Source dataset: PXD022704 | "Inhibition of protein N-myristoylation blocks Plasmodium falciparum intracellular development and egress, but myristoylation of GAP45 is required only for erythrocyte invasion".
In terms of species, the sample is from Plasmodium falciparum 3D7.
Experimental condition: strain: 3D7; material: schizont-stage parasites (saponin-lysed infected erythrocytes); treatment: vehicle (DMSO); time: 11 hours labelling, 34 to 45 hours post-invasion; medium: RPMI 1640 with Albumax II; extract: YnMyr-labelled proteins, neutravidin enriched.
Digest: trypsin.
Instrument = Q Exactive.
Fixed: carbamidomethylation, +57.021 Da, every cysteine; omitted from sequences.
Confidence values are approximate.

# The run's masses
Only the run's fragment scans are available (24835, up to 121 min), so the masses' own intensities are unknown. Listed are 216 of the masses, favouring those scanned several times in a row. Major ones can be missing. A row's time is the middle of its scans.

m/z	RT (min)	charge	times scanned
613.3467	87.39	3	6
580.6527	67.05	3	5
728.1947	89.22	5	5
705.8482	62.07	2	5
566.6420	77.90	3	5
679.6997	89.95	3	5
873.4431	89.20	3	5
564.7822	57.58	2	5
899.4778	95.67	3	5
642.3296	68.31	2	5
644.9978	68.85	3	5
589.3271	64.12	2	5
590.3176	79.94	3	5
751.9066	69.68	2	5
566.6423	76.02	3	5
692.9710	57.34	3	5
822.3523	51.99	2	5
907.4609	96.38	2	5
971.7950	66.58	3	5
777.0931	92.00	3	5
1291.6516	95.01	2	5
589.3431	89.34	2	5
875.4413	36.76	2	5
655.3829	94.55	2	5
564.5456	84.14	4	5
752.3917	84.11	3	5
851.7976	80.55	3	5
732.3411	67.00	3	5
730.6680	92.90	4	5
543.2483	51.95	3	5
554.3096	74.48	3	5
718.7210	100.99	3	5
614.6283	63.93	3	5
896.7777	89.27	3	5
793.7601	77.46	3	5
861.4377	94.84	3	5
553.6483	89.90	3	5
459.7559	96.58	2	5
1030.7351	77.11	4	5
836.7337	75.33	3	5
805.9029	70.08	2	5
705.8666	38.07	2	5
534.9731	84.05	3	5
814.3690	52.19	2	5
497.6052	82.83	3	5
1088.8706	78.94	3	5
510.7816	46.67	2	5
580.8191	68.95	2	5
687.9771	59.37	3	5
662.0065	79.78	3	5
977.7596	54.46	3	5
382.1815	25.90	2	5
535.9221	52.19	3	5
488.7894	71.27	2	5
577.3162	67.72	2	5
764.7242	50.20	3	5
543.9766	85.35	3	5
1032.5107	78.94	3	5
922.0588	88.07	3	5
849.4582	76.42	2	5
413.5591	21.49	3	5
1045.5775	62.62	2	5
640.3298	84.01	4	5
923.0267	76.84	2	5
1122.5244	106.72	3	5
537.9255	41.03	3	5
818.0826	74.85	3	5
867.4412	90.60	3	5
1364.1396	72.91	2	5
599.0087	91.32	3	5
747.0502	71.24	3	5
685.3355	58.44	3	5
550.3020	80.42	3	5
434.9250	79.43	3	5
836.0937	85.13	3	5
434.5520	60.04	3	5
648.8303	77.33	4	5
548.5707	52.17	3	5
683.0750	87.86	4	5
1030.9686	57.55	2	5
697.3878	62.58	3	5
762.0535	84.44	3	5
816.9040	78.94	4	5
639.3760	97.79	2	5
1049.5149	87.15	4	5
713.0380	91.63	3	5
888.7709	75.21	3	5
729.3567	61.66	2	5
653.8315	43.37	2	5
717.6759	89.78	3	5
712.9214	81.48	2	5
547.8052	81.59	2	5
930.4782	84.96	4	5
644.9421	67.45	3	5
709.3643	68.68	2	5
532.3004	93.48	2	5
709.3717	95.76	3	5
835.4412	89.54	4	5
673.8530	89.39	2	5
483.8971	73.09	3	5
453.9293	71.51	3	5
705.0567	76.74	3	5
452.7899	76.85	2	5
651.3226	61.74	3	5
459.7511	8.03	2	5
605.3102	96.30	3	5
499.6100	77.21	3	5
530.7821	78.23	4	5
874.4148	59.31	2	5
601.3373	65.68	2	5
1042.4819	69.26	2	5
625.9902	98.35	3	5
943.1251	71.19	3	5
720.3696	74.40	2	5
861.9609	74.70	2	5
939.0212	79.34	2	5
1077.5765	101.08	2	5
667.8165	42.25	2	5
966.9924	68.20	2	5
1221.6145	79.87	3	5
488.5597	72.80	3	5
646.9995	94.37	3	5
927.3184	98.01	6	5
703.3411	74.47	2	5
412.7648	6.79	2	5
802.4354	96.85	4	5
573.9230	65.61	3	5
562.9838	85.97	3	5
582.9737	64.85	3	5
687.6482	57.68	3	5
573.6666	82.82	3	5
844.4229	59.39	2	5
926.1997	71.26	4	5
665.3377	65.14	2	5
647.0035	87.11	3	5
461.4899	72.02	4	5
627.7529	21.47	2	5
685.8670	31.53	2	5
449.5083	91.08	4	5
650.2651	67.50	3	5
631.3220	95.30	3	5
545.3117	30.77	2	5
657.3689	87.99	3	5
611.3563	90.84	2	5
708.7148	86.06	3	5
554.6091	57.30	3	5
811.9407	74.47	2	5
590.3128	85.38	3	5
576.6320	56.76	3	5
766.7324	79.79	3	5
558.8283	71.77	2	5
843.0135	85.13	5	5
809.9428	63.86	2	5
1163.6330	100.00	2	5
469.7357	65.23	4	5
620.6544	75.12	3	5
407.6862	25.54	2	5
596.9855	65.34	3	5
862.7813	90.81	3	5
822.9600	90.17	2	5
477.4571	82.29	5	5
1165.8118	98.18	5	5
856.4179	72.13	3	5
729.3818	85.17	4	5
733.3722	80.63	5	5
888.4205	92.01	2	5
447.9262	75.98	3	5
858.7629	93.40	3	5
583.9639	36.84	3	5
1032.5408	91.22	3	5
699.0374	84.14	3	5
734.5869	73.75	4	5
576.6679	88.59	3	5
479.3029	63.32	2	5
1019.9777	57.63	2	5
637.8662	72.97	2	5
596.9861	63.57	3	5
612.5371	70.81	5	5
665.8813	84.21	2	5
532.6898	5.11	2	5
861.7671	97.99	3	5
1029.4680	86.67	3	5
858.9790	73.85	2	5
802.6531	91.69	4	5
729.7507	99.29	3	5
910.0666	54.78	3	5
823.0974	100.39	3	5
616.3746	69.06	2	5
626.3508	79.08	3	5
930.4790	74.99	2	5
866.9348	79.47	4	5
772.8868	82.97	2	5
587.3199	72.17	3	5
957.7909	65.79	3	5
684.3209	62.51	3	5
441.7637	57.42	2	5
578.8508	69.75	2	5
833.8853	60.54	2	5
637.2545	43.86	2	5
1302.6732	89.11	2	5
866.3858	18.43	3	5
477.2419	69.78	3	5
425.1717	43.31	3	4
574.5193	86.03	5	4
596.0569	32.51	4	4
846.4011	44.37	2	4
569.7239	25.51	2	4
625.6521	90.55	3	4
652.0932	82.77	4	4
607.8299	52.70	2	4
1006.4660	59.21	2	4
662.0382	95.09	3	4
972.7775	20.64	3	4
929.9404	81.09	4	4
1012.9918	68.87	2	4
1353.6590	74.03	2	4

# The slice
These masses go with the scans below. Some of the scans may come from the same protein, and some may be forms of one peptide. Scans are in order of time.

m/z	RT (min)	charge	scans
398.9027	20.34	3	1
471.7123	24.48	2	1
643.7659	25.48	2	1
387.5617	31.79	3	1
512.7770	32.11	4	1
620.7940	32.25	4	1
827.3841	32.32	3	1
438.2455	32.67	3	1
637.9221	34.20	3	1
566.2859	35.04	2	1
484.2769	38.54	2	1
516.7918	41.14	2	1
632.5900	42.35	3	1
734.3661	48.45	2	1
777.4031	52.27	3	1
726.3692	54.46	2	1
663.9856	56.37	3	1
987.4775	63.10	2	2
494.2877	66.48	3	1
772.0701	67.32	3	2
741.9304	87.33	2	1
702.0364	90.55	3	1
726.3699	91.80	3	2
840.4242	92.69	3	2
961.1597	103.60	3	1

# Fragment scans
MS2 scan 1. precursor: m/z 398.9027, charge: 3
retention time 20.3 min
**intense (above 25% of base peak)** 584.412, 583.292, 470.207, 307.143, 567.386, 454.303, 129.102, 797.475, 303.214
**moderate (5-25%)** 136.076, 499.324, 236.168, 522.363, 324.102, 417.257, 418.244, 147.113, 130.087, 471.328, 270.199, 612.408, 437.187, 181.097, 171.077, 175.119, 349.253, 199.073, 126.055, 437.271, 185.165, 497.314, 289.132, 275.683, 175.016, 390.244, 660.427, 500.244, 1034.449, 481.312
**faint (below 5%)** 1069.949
Best candidate: KKEIILYCK (almost certain, 99%)
Protein: P-type Ca(2+) transporter (serca, E1CD50)
Identified fragments:
- 584.412: a5
- 583.292: y4
- 470.207: y3
- 307.143: y2
- 129.102: b2++
- 136.076: imm. Y
- 499.324: b4
- 324.102: int(YC)
- 147.113: y1
- 130.087: y1-NH3
- 471.328: a4
- 612.408: b5
- 437.187: int(LYC)
- 289.132: y2-H2O
- 481.312: b4-H2O

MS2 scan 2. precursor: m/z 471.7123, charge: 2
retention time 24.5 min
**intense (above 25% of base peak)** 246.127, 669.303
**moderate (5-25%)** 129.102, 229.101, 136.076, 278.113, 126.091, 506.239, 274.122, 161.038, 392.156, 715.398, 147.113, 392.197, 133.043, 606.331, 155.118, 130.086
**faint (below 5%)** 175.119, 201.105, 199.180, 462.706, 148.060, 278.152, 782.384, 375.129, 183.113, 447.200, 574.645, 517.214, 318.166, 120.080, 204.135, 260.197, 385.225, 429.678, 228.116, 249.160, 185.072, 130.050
Best candidate: CIYNNMK (almost certain, 99%)
Protein: P-type Ca(2+) transporter (serca, E1CD50)
Identified fragments:
- 246.127: a2
- 669.303: y5
- 129.102: y1-H2O
- 136.076: imm. Y
- 278.113: int(YN)
- 506.239: y4
- 274.122: b2
- 392.156: int(YNN)
- 147.113: y1
- 392.197: y3
- 133.043: a1
- 130.086: y1-NH3
- 462.706: precursor-H2O++
- 278.152: y2
- 782.384: y6

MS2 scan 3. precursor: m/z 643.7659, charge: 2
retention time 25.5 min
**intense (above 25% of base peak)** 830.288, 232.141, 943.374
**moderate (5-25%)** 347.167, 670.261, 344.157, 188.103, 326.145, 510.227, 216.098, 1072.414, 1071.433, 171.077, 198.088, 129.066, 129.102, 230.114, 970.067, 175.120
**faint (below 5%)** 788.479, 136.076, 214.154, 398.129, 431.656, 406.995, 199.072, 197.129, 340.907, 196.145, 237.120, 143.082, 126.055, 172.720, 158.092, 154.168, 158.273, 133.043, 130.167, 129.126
Best candidate: NTQICCYN(deam)GR (almost certain, 99%)
Protein: P-type Ca(2+) transporter (serca, E1CD50)
Identified fragments:
- 830.288: y6
- 232.141: y2
- 943.374: y7
- 347.167: y3
- 670.261: y5
- 344.157: b3
- 188.103: a2
- 326.145: b3-H2O
- 510.227: y4
- 216.098: b2
- 1071.433: y8
- 198.088: b2-H2O
- 230.114: int(TQ)
- 175.120: y1
- 136.076: imm. Y
- 199.072: b2-NH3
- 158.092: y1-NH3
- 133.043: imm. C(cam)

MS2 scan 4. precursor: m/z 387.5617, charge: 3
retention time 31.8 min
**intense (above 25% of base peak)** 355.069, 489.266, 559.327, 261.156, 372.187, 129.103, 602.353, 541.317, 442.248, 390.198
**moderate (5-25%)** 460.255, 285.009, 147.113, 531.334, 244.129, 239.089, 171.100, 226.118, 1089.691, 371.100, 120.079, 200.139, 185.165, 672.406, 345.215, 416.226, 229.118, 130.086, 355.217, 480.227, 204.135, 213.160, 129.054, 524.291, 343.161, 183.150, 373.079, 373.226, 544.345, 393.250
Best candidate: KLMSVIVENK (almost certain, 99%)
Protein: P-type Ca(2+) transporter (serca, E1CD50)
Identified fragments:
- 489.266: y4
- 559.327: b5
- 261.156: y2
- 372.187: y3-H2O
- 129.103: y1-H2O
- 602.353: y5
- 541.317: b5-H2O
- 442.248: b4-H2O
- 390.198: y3
- 460.255: b4
- 147.113: y1
- 531.334: a5
- 244.129: y2-NH3
- 185.165: int(VI-CO)
- 672.406: b6
- 229.118: int(VE)
- 130.086: y1-NH3
- 355.217: b3-H2O
- 213.160: int(VI)
- 343.161: int(VEN)
- 373.226: b3

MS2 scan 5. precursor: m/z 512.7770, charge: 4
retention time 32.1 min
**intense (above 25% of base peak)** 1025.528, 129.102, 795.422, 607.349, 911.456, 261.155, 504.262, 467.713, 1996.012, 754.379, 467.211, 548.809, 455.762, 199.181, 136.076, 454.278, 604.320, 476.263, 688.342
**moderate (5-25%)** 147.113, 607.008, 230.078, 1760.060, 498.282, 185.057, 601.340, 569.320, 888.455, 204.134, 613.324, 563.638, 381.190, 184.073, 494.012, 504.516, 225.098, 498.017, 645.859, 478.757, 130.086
Best candidate: NDIRPLNETLKNEIHNK (almost certain, 99%)
Protein: P-type Ca(2+) transporter (serca, E1CD50)
Identified fragments:
- 129.102: y1-H2O
- 261.155: y2
- 754.379: y6
- 548.809: y9++
- 604.320: y10-H2O++
- 147.113: y1
- 607.008: y15+++
- 230.078: b2
- 498.282: y8++
- 569.320: y14+++
- 613.324: y10++
- 381.190: y3-NH3
- 130.086: y1-NH3

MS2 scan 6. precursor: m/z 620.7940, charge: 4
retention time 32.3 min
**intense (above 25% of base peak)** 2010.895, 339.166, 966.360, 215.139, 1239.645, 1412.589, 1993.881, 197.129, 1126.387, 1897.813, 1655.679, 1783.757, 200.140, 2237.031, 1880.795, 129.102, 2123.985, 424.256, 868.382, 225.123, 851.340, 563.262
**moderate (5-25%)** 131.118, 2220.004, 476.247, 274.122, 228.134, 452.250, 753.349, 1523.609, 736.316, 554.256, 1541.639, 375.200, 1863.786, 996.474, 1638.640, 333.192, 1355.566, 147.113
Best candidate: EINILNKNEGDDEKDNYTNNK (almost certain, 99%)
Protein: P-type Ca(2+) transporter (serca, E1CD50)
Identified fragments:
- 2010.895: y17
- 339.166: b3-H2O
- 215.139: a2
- 1412.589: y12
- 1993.881: y17-NH3
- 1897.813: y16
- 1655.679: y14
- 1783.757: y15
- 200.140: int(IN-CO)
- 1880.795: y16-NH3
- 129.102: y1-H2O
- 2123.985: y18
- 868.382: y7
- 225.123: b2-H2O
- 563.262: y9++
- 2220.004: b19
- 476.247: y4
- 228.134: int(IN)
- 452.250: b4-H2O
- 753.349: y6
- 1523.609: y13-H2O
- 736.316: y6-NH3
- 554.256: y9-H2O++
- 1541.639: y13
- 375.200: y3
- 996.474: y8
- 1638.640: y14-NH3
- 1355.566: y11
- 147.113: y1

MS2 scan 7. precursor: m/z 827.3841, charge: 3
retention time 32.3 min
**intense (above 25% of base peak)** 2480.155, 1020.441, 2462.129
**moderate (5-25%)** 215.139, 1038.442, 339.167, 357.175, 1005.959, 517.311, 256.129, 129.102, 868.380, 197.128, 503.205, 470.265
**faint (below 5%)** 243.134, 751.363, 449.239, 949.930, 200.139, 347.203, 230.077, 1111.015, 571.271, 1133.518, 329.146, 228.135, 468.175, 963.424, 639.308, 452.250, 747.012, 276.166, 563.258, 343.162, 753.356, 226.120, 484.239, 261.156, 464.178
The same neutral mass as scan 6, at another charge and at about the same time. The peaks in common include scan 6's y6, y7 and y9++.
Best candidate: EINILNKNEGDDEKDNYTNNK (highly likely, 90%)
Protein: P-type Ca(2+) transporter (serca, E1CD50)
Identified fragments:
- 2480.155: precursor
- 215.139: a2
- 339.167: b3-H2O
- 357.175: b3
- 1005.959: y17++
- 129.102: y1-H2O
- 868.380: y7
- 470.265: b4
- 243.134: b2
- 1111.015: y19-NH3++
- 639.308: y5
- 452.250: b4-H2O
- 563.258: y9++
- 753.356: y6
- 261.156: y2

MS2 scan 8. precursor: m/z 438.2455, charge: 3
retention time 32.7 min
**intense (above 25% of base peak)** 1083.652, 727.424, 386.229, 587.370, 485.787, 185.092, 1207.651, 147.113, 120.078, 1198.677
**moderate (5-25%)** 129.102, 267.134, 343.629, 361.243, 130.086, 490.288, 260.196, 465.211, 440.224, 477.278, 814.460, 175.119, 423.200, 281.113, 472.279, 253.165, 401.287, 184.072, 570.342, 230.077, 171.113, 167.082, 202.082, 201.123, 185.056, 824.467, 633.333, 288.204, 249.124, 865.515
Best candidate: NDIRPLNETLK (almost certain, 99%)
Protein: P-type Ca(2+) transporter (serca, E1CD50)
Identified fragments:
- 1083.652: y9
- 485.787: y8++
- 147.113: y1
- 1198.677: y10
- 129.102: y1-H2O
- 361.243: y3
- 130.086: y1-NH3
- 490.288: y4
- 260.196: y2
- 477.278: y8-NH3++
- 814.460: y7
- 472.279: y4-H2O
- 230.077: b2
- 202.082: a2

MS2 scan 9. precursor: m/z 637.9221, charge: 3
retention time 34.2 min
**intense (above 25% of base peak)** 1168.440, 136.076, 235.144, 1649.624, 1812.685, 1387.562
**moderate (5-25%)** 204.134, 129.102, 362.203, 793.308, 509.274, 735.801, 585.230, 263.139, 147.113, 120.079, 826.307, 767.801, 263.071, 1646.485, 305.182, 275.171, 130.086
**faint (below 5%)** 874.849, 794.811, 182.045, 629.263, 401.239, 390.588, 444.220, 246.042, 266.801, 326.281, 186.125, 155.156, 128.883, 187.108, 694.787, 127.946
Best candidate: VYDM(ox)SEDHCSYFSAGK (almost certain, 99%)
Protein: P-type Ca(2+) transporter (serca, E1CD50)
Identified fragments:
- 136.076: imm. Y
- 235.144: a2
- 1649.624: y14
- 1812.685: y15
- 1387.562: y12
- 204.134: y2
- 129.102: y1-H2O
- 362.203: y4
- 509.274: y5
- 735.801: y13-CH4SO++
- 263.139: b2
- 147.113: y1
- 120.079: imm. F
- 767.801: y13++
- 263.071: int(DM(ox))
- 275.171: y3
- 130.086: y1-NH3
- 186.125: y2-H2O
- 187.108: y2-NH3

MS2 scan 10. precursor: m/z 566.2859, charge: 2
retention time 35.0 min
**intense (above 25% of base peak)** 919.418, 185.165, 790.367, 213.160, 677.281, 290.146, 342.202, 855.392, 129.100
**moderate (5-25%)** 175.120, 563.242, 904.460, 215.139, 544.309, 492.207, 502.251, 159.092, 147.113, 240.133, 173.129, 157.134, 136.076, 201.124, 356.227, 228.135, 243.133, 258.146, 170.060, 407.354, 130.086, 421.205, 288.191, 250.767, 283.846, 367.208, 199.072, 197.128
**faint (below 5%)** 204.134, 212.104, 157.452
Best candidate: VLELNASDDR (almost certain, 99%)
Protein: Replication factor C subunit 4, putative (PF3D7_1241700, Q8I512)
Identified fragments:
- 919.418: y8
- 185.165: a2
- 790.367: y7
- 213.160: b2
- 677.281: y6
- 290.146: y2
- 342.202: b3
- 175.120: y1
- 563.242: y5
- 215.139: int(LE-CO)
- 492.207: y4
- 228.135: int(LN)
- 243.133: int(LE)

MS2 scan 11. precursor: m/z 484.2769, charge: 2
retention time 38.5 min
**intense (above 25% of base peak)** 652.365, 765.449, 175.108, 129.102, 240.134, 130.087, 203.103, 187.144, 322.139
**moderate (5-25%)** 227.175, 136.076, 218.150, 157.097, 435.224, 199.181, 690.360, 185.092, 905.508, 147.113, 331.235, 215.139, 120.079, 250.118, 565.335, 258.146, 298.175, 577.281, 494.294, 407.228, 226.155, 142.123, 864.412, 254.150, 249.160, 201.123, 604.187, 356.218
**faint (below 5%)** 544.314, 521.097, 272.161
Best candidate: TTISAYIAK (almost certain, 99%)
Protein: Vesicle-fusing ATPase (PF3D7_0303000, O77313)
Identified fragments:
- 652.365: y6
- 765.449: y7
- 175.108: a2
- 129.102: y1-H2O
- 130.087: y1-NH3
- 203.103: b2
- 187.144: int(TI-CO)
- 322.139: int(SAY)
- 136.076: imm. Y
- 218.150: y2
- 435.224: int(ISAY)
- 185.092: b2-H2O
- 147.113: y1
- 331.235: y3
- 215.139: int(TI)
- 565.335: y5
- 298.175: b3-H2O
- 494.294: y4
- 254.150: int(ISA-H2O)
- 201.123: y2-NH3
- 272.161: int(ISA)

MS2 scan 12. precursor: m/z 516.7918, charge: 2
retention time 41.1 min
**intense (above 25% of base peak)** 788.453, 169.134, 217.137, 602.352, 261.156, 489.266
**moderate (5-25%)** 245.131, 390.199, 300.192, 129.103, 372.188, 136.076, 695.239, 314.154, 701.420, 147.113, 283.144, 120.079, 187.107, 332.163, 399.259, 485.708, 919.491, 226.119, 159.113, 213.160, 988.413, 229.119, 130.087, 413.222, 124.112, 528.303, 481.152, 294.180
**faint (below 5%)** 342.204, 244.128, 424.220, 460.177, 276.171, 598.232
Compared with scan 4, the neutral mass is about 128.09 Da lighter. Recurring here: scan 4's y1, y2, y3, y4 and y5. Moved by the same mass: scan 4's b3 to 245.131 (b2 here), b4 to 332.163 (b3 here).
Best candidate: LMSVIVENK (almost certain, 99%)
Protein: P-type Ca(2+) transporter (serca, E1CD50)
Identified fragments:
- 788.453: y7
- 217.137: a2
- 602.352: y5
- 261.156: y2
- 489.266: y4
- 245.131: b2
- 390.199: y3
- 300.192: int(SVI)
- 129.103: y1-H2O
- 372.188: y3-H2O
- 314.154: b3-H2O
- 701.420: y6
- 147.113: y1
- 187.107: int(SV)
- 332.163: b3
- 399.259: int(SVIV)
- 919.491: y8
- 159.113: int(SV-CO)
- 213.160: int(VI)
- 229.119: int(VE)
- 130.087: y1-NH3
- 413.222: b4-H2O
- 342.204: y6-H2O++
- 244.128: y2-NH3

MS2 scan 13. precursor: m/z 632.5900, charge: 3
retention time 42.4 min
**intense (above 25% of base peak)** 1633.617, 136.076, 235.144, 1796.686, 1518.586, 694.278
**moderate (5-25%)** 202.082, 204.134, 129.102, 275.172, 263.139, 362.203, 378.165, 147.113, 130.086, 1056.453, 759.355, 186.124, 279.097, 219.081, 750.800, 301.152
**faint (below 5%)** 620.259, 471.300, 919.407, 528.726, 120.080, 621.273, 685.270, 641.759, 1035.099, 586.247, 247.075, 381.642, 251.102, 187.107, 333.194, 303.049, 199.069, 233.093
Relative to scan 9, the neutral mass is about 16.00 Da lighter. Recurring here: that scan's b2, y1, y2, y3 and y4. Moved by the same mass: scan 9's y14 to 1633.617, y15 to 1796.686.
Best candidate: VYDMSEDHCSYFSAGK (almost certain, 99%)
Protein: P-type Ca(2+) transporter (serca, E1CD50)
Identified fragments:
- 1633.617: y14
- 136.076: imm. Y
- 235.144: a2
- 1796.686: y15
- 1518.586: y13
- 694.278: y12++
- 204.134: y2
- 129.102: y1-H2O
- 275.172: y3
- 263.139: b2
- 362.203: y4
- 378.165: b3
- 147.113: y1
- 130.086: y1-NH3
- 1056.453: y9
- 759.355: y7
- 186.124: y2-H2O
- 279.097: int(YD)
- 219.081: int(MS)
- 750.800: y13-H2O++
- 919.407: y8
- 528.726: y9++
- 120.080: imm. F
- 685.270: y12-H2O++
- 641.759: y11-H2O++
- 586.247: y10++
- 247.075: int(DM)
- 251.102: int(SY)
- 187.107: y2-NH3
- 233.093: int(SY-H2O)

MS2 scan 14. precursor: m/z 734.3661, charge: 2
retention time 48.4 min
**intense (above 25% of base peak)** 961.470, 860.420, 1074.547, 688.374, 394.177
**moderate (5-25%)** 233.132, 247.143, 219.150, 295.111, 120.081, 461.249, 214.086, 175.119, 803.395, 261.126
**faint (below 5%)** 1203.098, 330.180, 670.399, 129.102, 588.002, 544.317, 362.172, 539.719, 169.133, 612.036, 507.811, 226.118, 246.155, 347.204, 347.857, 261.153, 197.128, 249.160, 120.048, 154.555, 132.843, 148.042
Best candidate: VFM(ox)ITGDNINTAR (almost certain, 99%)
Protein: P-type Ca(2+) transporter (serca, E1CD50)
Identified fragments:
- 961.470: y9
- 860.420: y8
- 1074.547: y10
- 688.374: y6
- 394.177: b3
- 233.132: int(M(ox)I-CO)
- 247.143: b2
- 219.150: a2
- 295.111: int(FM(ox))
- 120.081: imm. F
- 461.249: y4
- 175.119: y1
- 803.395: y7
- 261.126: int(M(ox)I)
- 330.180: y3-NH3
- 362.172: int(M(ox)IT)
- 246.155: y2
- 347.204: y3

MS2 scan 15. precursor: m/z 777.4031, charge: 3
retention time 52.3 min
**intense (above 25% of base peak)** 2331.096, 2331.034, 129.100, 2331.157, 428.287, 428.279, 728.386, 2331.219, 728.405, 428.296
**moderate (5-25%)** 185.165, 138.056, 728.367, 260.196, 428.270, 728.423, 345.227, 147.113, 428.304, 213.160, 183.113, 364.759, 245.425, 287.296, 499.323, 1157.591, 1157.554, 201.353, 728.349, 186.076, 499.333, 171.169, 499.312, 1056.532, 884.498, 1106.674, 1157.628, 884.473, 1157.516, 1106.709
Best candidate: VLKDLGETVAM(ox)TGDGVNDAPALK (highly likely, 90%)
Protein: P-type Ca(2+) transporter (serca, E1CD50)
Identified fragments:
- 428.287: y4
- 728.386: y7
- 185.165: a2
- 260.196: y2
- 147.113: y1
- 213.160: b2
- 499.323: y5
- 1157.591: y12
- 1056.532: y11
- 884.473: y9

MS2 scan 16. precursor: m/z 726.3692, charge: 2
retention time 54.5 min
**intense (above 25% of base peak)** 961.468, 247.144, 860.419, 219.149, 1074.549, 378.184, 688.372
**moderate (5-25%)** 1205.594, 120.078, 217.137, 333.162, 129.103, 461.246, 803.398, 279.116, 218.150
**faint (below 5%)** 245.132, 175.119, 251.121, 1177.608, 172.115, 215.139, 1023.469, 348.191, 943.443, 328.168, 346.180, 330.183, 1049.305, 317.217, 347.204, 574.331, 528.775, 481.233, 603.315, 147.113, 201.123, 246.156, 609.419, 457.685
Against scan 14, the neutral mass is about 15.99 Da lighter. Shared peaks include that scan's y2, y3, y4, y6, y7, y8, y9 and y10. Moved by the same mass: that scan's b3 to 378.184.
Best candidate: VFMITGDNINTAR (almost certain, 99%)
Protein: P-type Ca(2+) transporter (serca, E1CD50)
Identified fragments:
- 961.468: y9
- 247.144: b2
- 860.419: y8
- 219.149: a2
- 1074.549: y10
- 378.184: b3
- 688.372: y6
- 1205.594: y11
- 120.078: imm. F
- 217.137: int(MI-CO)
- 461.246: y4
- 803.398: y7
- 279.116: int(FM)
- 245.132: int(MI)
- 175.119: y1
- 251.121: int(FM-CO)
- 215.139: int(IT)
- 328.168: int(MIT-H2O)
- 346.180: int(MIT)
- 347.204: y3
- 574.331: y5
- 528.775: y10-H2O++
- 481.233: y9++
- 246.156: y2

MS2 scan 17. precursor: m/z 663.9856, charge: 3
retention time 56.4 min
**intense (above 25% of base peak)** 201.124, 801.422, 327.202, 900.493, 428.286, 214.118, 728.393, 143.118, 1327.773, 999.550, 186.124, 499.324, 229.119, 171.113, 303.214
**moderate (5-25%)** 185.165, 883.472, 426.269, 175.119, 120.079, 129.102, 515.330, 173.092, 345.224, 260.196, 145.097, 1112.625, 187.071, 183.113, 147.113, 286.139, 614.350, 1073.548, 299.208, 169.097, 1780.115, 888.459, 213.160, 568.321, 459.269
Compared with scan 15, this peptide measures about 340.25 Da lighter. Shared peaks include scan 15's y1, y2, y4, y5 and y7.
Best candidate: DLGETVAM(ox)TGDGVNDAPALK (highly likely, 90%)
Protein: P-type Ca(2+) transporter (serca, E1CD50)
Identified fragments:
- 201.124: a2
- 428.286: y4
- 728.393: y7
- 499.324: y5
- 229.119: b2
- 129.102: y1-H2O
- 260.196: y2
- 147.113: y1
- 286.139: b3
- 614.350: y6

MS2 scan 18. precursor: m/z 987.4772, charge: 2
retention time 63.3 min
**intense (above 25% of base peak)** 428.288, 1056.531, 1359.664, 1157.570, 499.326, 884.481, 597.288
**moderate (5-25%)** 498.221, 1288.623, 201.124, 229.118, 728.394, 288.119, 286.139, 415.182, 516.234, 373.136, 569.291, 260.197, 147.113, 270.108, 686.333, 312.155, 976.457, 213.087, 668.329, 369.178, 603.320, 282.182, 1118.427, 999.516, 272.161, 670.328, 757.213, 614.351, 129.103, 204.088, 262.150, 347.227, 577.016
Compared with scan 17, the neutral mass is about 16.00 Da lighter. Shared peaks include that scan's b2, b3, y1, y2, y4, y5, y6 and y7.
Best candidate: DLGETVAMTGDGVNDAPALK (almost certain, 99%)
Protein: P-type Ca(2+) transporter (serca, E1CD50)
Identified fragments:
- 428.288: y4
- 1056.531: y11
- 1359.664: y14
- 1157.570: y12
- 499.326: y5
- 884.481: y9
- 597.288: b6-H2O
- 498.221: b5-H2O
- 1288.623: y13
- 201.124: a2
- 229.118: b2
- 728.394: y7
- 288.119: int(GET)
- 286.139: b3
- 415.182: b4
- 516.234: b5
- 260.197: y2
- 147.113: y1
- 270.108: int(GET-H2O)
- 686.333: b7
- 668.329: b7-H2O
- 282.182: int(PAL)
- 999.516: y10
- 272.161: int(TVA)
- 614.351: y6
- 129.103: y1-H2O

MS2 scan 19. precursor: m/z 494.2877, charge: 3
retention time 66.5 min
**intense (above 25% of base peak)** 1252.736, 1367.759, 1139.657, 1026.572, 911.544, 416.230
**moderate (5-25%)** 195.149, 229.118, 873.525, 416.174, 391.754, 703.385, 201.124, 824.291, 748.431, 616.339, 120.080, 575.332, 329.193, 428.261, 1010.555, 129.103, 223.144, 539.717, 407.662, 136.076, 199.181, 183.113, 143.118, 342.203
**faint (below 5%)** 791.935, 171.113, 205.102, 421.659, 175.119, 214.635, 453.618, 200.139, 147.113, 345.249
Best candidate: IDLIDEALLRPGR (almost certain, 98%)
Protein: Vesicle-fusing ATPase (PF3D7_0303000, O77313)
Identified fragments:
- 1252.736: y11
- 1367.759: y12
- 1139.657: y10
- 1026.572: y9
- 911.544: y8
- 229.118: b2
- 391.754: y7++
- 201.124: a2
- 329.193: y3
- 342.203: b3
- 175.119: y1

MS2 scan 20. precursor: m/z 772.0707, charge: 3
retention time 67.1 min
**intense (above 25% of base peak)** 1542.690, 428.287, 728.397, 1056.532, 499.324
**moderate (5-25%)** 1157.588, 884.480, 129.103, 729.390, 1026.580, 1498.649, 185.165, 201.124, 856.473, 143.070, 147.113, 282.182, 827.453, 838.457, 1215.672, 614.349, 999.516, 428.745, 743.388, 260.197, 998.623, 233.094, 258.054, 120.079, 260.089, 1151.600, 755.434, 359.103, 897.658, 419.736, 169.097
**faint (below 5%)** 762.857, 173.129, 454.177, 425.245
Against scan 15, this peptide measures about 16.00 Da lighter. Recurring here: that scan's y1, y2, y4, y5, y7, y9, y11 and y12.
Best candidate: VLKDLGETVAMTGDGVNDAPALK (almost certain, 99%)
Protein: P-type Ca(2+) transporter (serca, E1CD50)
Identified fragments:
- 428.287: y4
- 728.397: y7
- 1056.532: y11
- 499.324: y5
- 1157.588: y12
- 884.480: y9
- 129.103: y1-H2O
- 1026.580: b10
- 185.165: a2
- 201.124: int(TV)
- 856.473: b8
- 147.113: y1
- 282.182: int(PAL)
- 827.453: y8
- 838.457: b8-H2O
- 614.349: y6
- 999.516: y10
- 428.745: b8++
- 260.197: y2
- 233.094: int(MT)
- 755.434: b7
- 419.736: b8-H2O++
- 169.097: int(AP)
- 173.129: int(TV-CO)

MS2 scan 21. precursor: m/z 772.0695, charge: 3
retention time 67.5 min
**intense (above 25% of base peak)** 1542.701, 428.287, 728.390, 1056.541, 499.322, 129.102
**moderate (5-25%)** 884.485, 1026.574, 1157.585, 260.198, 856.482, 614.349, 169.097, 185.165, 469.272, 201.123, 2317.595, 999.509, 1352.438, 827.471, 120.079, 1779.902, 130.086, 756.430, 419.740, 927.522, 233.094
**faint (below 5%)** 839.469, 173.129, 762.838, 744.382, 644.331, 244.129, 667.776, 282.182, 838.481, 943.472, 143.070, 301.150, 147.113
The same precursor as scan 20 and at about the same time. Shared peaks include that scan's y5, y6, y7, y8, y9, y10, y11 and y12.
Best candidate: VLKDLGETVAMTGDGVNDAPALK (almost certain, 99%)
Protein: P-type Ca(2+) transporter (serca, E1CD50)
Identified fragments:
- 428.287: y4
- 728.390: y7
- 1056.541: y11
- 499.322: y5
- 129.102: y1-H2O
- 884.485: y9
- 1026.574: b10
- 1157.585: y12
- 260.198: y2
- 856.482: b8
- 614.349: y6
- 169.097: int(AP)
- 185.165: a2
- 469.272: b9-H2O++
- 201.123: int(TV)
- 999.509: y10
- 827.471: y8
- 130.086: y1-NH3
- 419.740: b8-H2O++
- 233.094: int(MT)
- 173.129: int(TV-CO)
- 744.382: b15++
- 244.129: int(KD)
- 282.182: int(PAL)
- 838.481: b8-H2O
- 147.113: y1

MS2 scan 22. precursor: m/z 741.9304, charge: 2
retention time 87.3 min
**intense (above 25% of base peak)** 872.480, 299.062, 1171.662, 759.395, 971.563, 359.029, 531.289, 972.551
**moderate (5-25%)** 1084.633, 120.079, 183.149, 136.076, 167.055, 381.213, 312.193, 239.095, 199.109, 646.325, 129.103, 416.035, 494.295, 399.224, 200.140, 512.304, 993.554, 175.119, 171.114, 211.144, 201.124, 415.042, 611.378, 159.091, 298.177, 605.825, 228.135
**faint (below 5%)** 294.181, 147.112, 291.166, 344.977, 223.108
Best candidate: TPLSLVILDNIER (almost certain, 99%)
Protein: Vesicle-fusing ATPase (PF3D7_0303000, O77313)
Identified fragments:
- 872.480: y7
- 1171.662: y10
- 759.395: y6
- 971.563: y8
- 531.289: y4
- 1084.633: y9
- 183.149: int(PL-CO)
- 381.213: b4-H2O
- 312.193: b3
- 199.109: b2
- 646.325: y5
- 494.295: b5-H2O
- 399.224: b4
- 200.140: int(NI-CO)
- 512.304: b5
- 175.119: y1
- 171.114: a2
- 211.144: int(PL)
- 201.124: int(LS)
- 611.378: b6
- 298.177: int(PLS)
- 228.135: int(NI)
- 294.181: b3-H2O

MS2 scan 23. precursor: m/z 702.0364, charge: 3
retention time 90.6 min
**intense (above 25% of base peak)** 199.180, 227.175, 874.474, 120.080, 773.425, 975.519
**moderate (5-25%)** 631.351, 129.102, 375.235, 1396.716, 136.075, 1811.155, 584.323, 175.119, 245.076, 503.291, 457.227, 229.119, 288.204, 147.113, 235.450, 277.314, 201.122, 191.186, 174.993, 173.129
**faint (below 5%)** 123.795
Best candidate: IIILDEVDSMTTAAQQSLR (almost certain, 99%)
Protein: Replication factor C subunit 4, putative (PF3D7_1241700, Q8I512)
Identified fragments:
- 199.180: a2
- 227.175: b2
- 874.474: y8
- 773.425: y7
- 975.519: y9
- 631.351: y5
- 375.235: y3
- 175.119: y1
- 245.076: int(DE)
- 503.291: y4
- 457.227: int(LDEV)
- 229.119: int(LD)
- 288.204: y2
- 201.122: int(SL)
- 173.129: int(SL-CO)

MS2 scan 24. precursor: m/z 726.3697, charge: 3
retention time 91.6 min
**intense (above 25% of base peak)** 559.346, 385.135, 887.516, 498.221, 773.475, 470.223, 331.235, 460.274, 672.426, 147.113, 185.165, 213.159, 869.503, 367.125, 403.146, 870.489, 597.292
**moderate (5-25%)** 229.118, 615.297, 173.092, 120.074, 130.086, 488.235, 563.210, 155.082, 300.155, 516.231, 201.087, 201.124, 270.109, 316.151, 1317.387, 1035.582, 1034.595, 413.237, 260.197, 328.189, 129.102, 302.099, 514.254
Best candidate: EASDIVLADDNFNTIVEAIK (almost certain, 99%)
Protein: P-type Ca(2+) transporter (serca, E1CD50)
Identified fragments:
- 559.346: y5
- 385.135: b4-H2O
- 887.516: y8
- 498.221: b5-H2O
- 773.475: y7
- 331.235: y3
- 460.274: y4
- 672.426: y6
- 147.113: y1
- 185.165: int(IV-CO)
- 213.159: int(IV)
- 869.503: y8-H2O
- 403.146: b4
- 870.489: y8-NH3
- 597.292: b6-H2O
- 229.118: int(DI)
- 615.297: b6
- 173.092: a2
- 130.086: y1-NH3
- 488.235: a5
- 300.155: int(LAD)
- 516.231: b5
- 201.087: b2
- 201.124: int(DI-CO)
- 270.109: b3-H2O
- 316.151: int(SDI)
- 1034.595: y9
- 413.237: int(IVEA)
- 260.197: y2
- 328.189: int(DIV)
- 129.102: y1-H2O
- 302.099: int(ADD)

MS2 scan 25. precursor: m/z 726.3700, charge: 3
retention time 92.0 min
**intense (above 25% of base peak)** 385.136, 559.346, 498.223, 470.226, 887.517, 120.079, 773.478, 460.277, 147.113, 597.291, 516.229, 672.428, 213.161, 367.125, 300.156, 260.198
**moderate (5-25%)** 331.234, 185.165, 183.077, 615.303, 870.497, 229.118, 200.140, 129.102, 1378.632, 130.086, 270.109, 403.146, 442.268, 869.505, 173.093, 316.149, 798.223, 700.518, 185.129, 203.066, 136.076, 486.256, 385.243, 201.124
The same precursor as scan 24 and at about the same time. Recurring here: that scan's y1, y2, y3, y4, y5, y6, y7 and y8.
Best candidate: EASDIVLADDNFNTIVEAIK (almost certain, 99%)
Protein: P-type Ca(2+) transporter (serca, E1CD50)
Identified fragments:
- 385.136: b4-H2O
- 559.346: y5
- 498.223: b5-H2O
- 887.517: y8
- 120.079: imm. F
- 773.478: y7
- 460.277: y4
- 147.113: y1
- 597.291: b6-H2O
- 516.229: b5
- 672.428: y6
- 213.161: int(IV)
- 300.156: int(LAD)
- 260.198: y2
- 331.234: y3
- 185.165: int(IV-CO)
- 183.077: b2-H2O
- 615.303: b6
- 870.497: y8-NH3
- 229.118: int(DI)
- 129.102: y1-H2O
- 130.086: y1-NH3
- 270.109: b3-H2O
- 403.146: b4
- 442.268: y4-H2O
- 869.505: y8-H2O
- 173.093: a2
- 316.149: int(SDI)
- 185.129: int(LA)
- 203.066: int(SD)
- 201.124: int(DI-CO)

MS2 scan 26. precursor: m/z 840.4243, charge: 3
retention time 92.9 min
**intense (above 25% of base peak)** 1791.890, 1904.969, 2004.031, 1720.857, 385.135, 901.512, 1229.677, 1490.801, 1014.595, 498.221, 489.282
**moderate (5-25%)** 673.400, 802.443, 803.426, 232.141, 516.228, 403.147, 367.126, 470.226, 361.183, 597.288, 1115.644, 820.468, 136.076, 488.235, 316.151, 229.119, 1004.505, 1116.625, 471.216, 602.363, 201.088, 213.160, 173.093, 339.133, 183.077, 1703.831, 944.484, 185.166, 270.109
Against scan 25, this peptide measures about 342.16 Da heavier. Recurring here: scan 25's b4 and b5. Moved by the same mass: scan 25's y1 to 489.282 (y4 here), y2 to 602.363 (y5 here), y3 to 673.400 (y6 here), y4 to 802.443 (y7 here), y5 to 901.512 (y8 here).
Best candidate: EASDIVLADDNFNTIVEAIKEGR (almost certain, 99%)
Protein: P-type Ca(2+) transporter (serca, E1CD50)
Identified fragments:
- 1791.890: y16
- 1904.969: y17
- 2004.031: y18
- 1720.857: y15
- 385.135: b4-H2O
- 901.512: y8
- 1229.677: y11
- 1490.801: y13
- 1014.595: y9
- 498.221: b5-H2O
- 489.282: y4
- 673.400: y6
- 802.443: y7
- 232.141: y2
- 516.228: b5
- 403.147: b4
- 361.183: y3
- 597.288: b6-H2O
- 1115.644: y10
- 488.235: a5
- 316.151: int(SDI)
- 229.119: int(DI)
- 602.363: y5
- 201.088: b2
- 213.160: int(IV)
- 173.093: a2
- 183.077: b2-H2O
- 1703.831: y15-NH3
- 944.484: y17-NH3++
- 185.166: int(IV-CO)
- 270.109: b3-H2O

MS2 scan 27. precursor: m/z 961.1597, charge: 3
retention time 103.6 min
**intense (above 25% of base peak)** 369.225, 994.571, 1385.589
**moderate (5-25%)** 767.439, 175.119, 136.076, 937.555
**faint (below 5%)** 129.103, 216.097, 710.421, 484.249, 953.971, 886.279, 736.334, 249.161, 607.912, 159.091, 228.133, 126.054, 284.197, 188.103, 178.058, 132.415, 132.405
Best candidate: NTDDYYKLEQDLIYLGGLGIIDPPR (highly likely, 90%)
Protein: P-type Ca(2+) transporter (serca, E1CD50)
Identified fragments:
- 369.225: y3
- 994.571: y10
- 1385.589: b11
- 767.439: y7
- 175.119: y1
- 136.076: imm. Y
- 937.555: y9
- 216.097: b2
- 710.421: y6
- 484.249: y4
- 228.133: int(LGG)
- 284.197: int(LGI)
- 188.103: a2

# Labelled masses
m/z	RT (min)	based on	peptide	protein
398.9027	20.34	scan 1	KKEIILYCK	serca
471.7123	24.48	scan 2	CIYNNMK	serca
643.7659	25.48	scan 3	NTQICCYN(deam)GR	serca
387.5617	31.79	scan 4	KLMSVIVENK	serca
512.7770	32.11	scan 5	NDIRPLNETLKNEIHNK	serca
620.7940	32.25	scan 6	EINILNKNEGDDEKDNYTNNK	serca
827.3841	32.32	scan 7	EINILNKNEGDDEKDNYTNNK	serca
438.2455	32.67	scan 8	NDIRPLNETLK	serca
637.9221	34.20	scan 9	VYDM(ox)SEDHCSYFSAGK	serca
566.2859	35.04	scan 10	VLELNASDDR	Replication factor C subunit 4, putative (Q8I512)
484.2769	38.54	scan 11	TTISAYIAK	Vesicle-fusing ATPase (O77313)
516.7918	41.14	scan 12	LMSVIVENK	serca
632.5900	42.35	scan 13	VYDMSEDHCSYFSAGK	serca
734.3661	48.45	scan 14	VFM(ox)ITGDNINTAR	serca
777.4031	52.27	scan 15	VLKDLGETVAM(ox)TGDGVNDAPALK	serca
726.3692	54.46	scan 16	VFMITGDNINTAR	serca
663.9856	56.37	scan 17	DLGETVAM(ox)TGDGVNDAPALK	serca
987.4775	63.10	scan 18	DLGETVAMTGDGVNDAPALK	serca
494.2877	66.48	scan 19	IDLIDEALLRPGR	Vesicle-fusing ATPase (O77313)
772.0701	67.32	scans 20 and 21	VLKDLGETVAMTGDGVNDAPALK	serca
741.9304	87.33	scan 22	TPLSLVILDNIER	Vesicle-fusing ATPase (O77313)
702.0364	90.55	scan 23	IIILDEVDSMTTAAQQSLR	Replication factor C subunit 4, putative (Q8I512)
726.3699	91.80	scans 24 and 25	EASDIVLADDNFNTIVEAIK	serca
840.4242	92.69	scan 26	EASDIVLADDNFNTIVEAIKEGR	serca
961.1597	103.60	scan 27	NTDDYYKLEQDLIYLGGLGIIDPPR	serca

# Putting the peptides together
- Scans 1, 2, 3, 4, 5, 6, 7, 8, 9, 12, 13, 14, 15, 16, 17, 18, 20, 21, 24, 25, 26 and 27: 15 peptides of P-type Ca(2+) transporter (serca, E1CD50). These scans cover residues 698-716, 733-749, 777-801, 818-830, 835-865, 901-923, 941-970 and 1102-1117 of its 1228 residues.
- Scans 10 and 23: 2 peptides of Replication factor C subunit 4, putative (PF3D7_1241700, Q8I512). These scans cover residues 82-91 and 117-135 of its 336 residues.
- Scans 11, 19 and 22: 3 peptides of Vesicle-fusing ATPase (PF3D7_0303000, O77313). These scans cover residues 411-423, 582-590 and 627-639 of its 783 residues.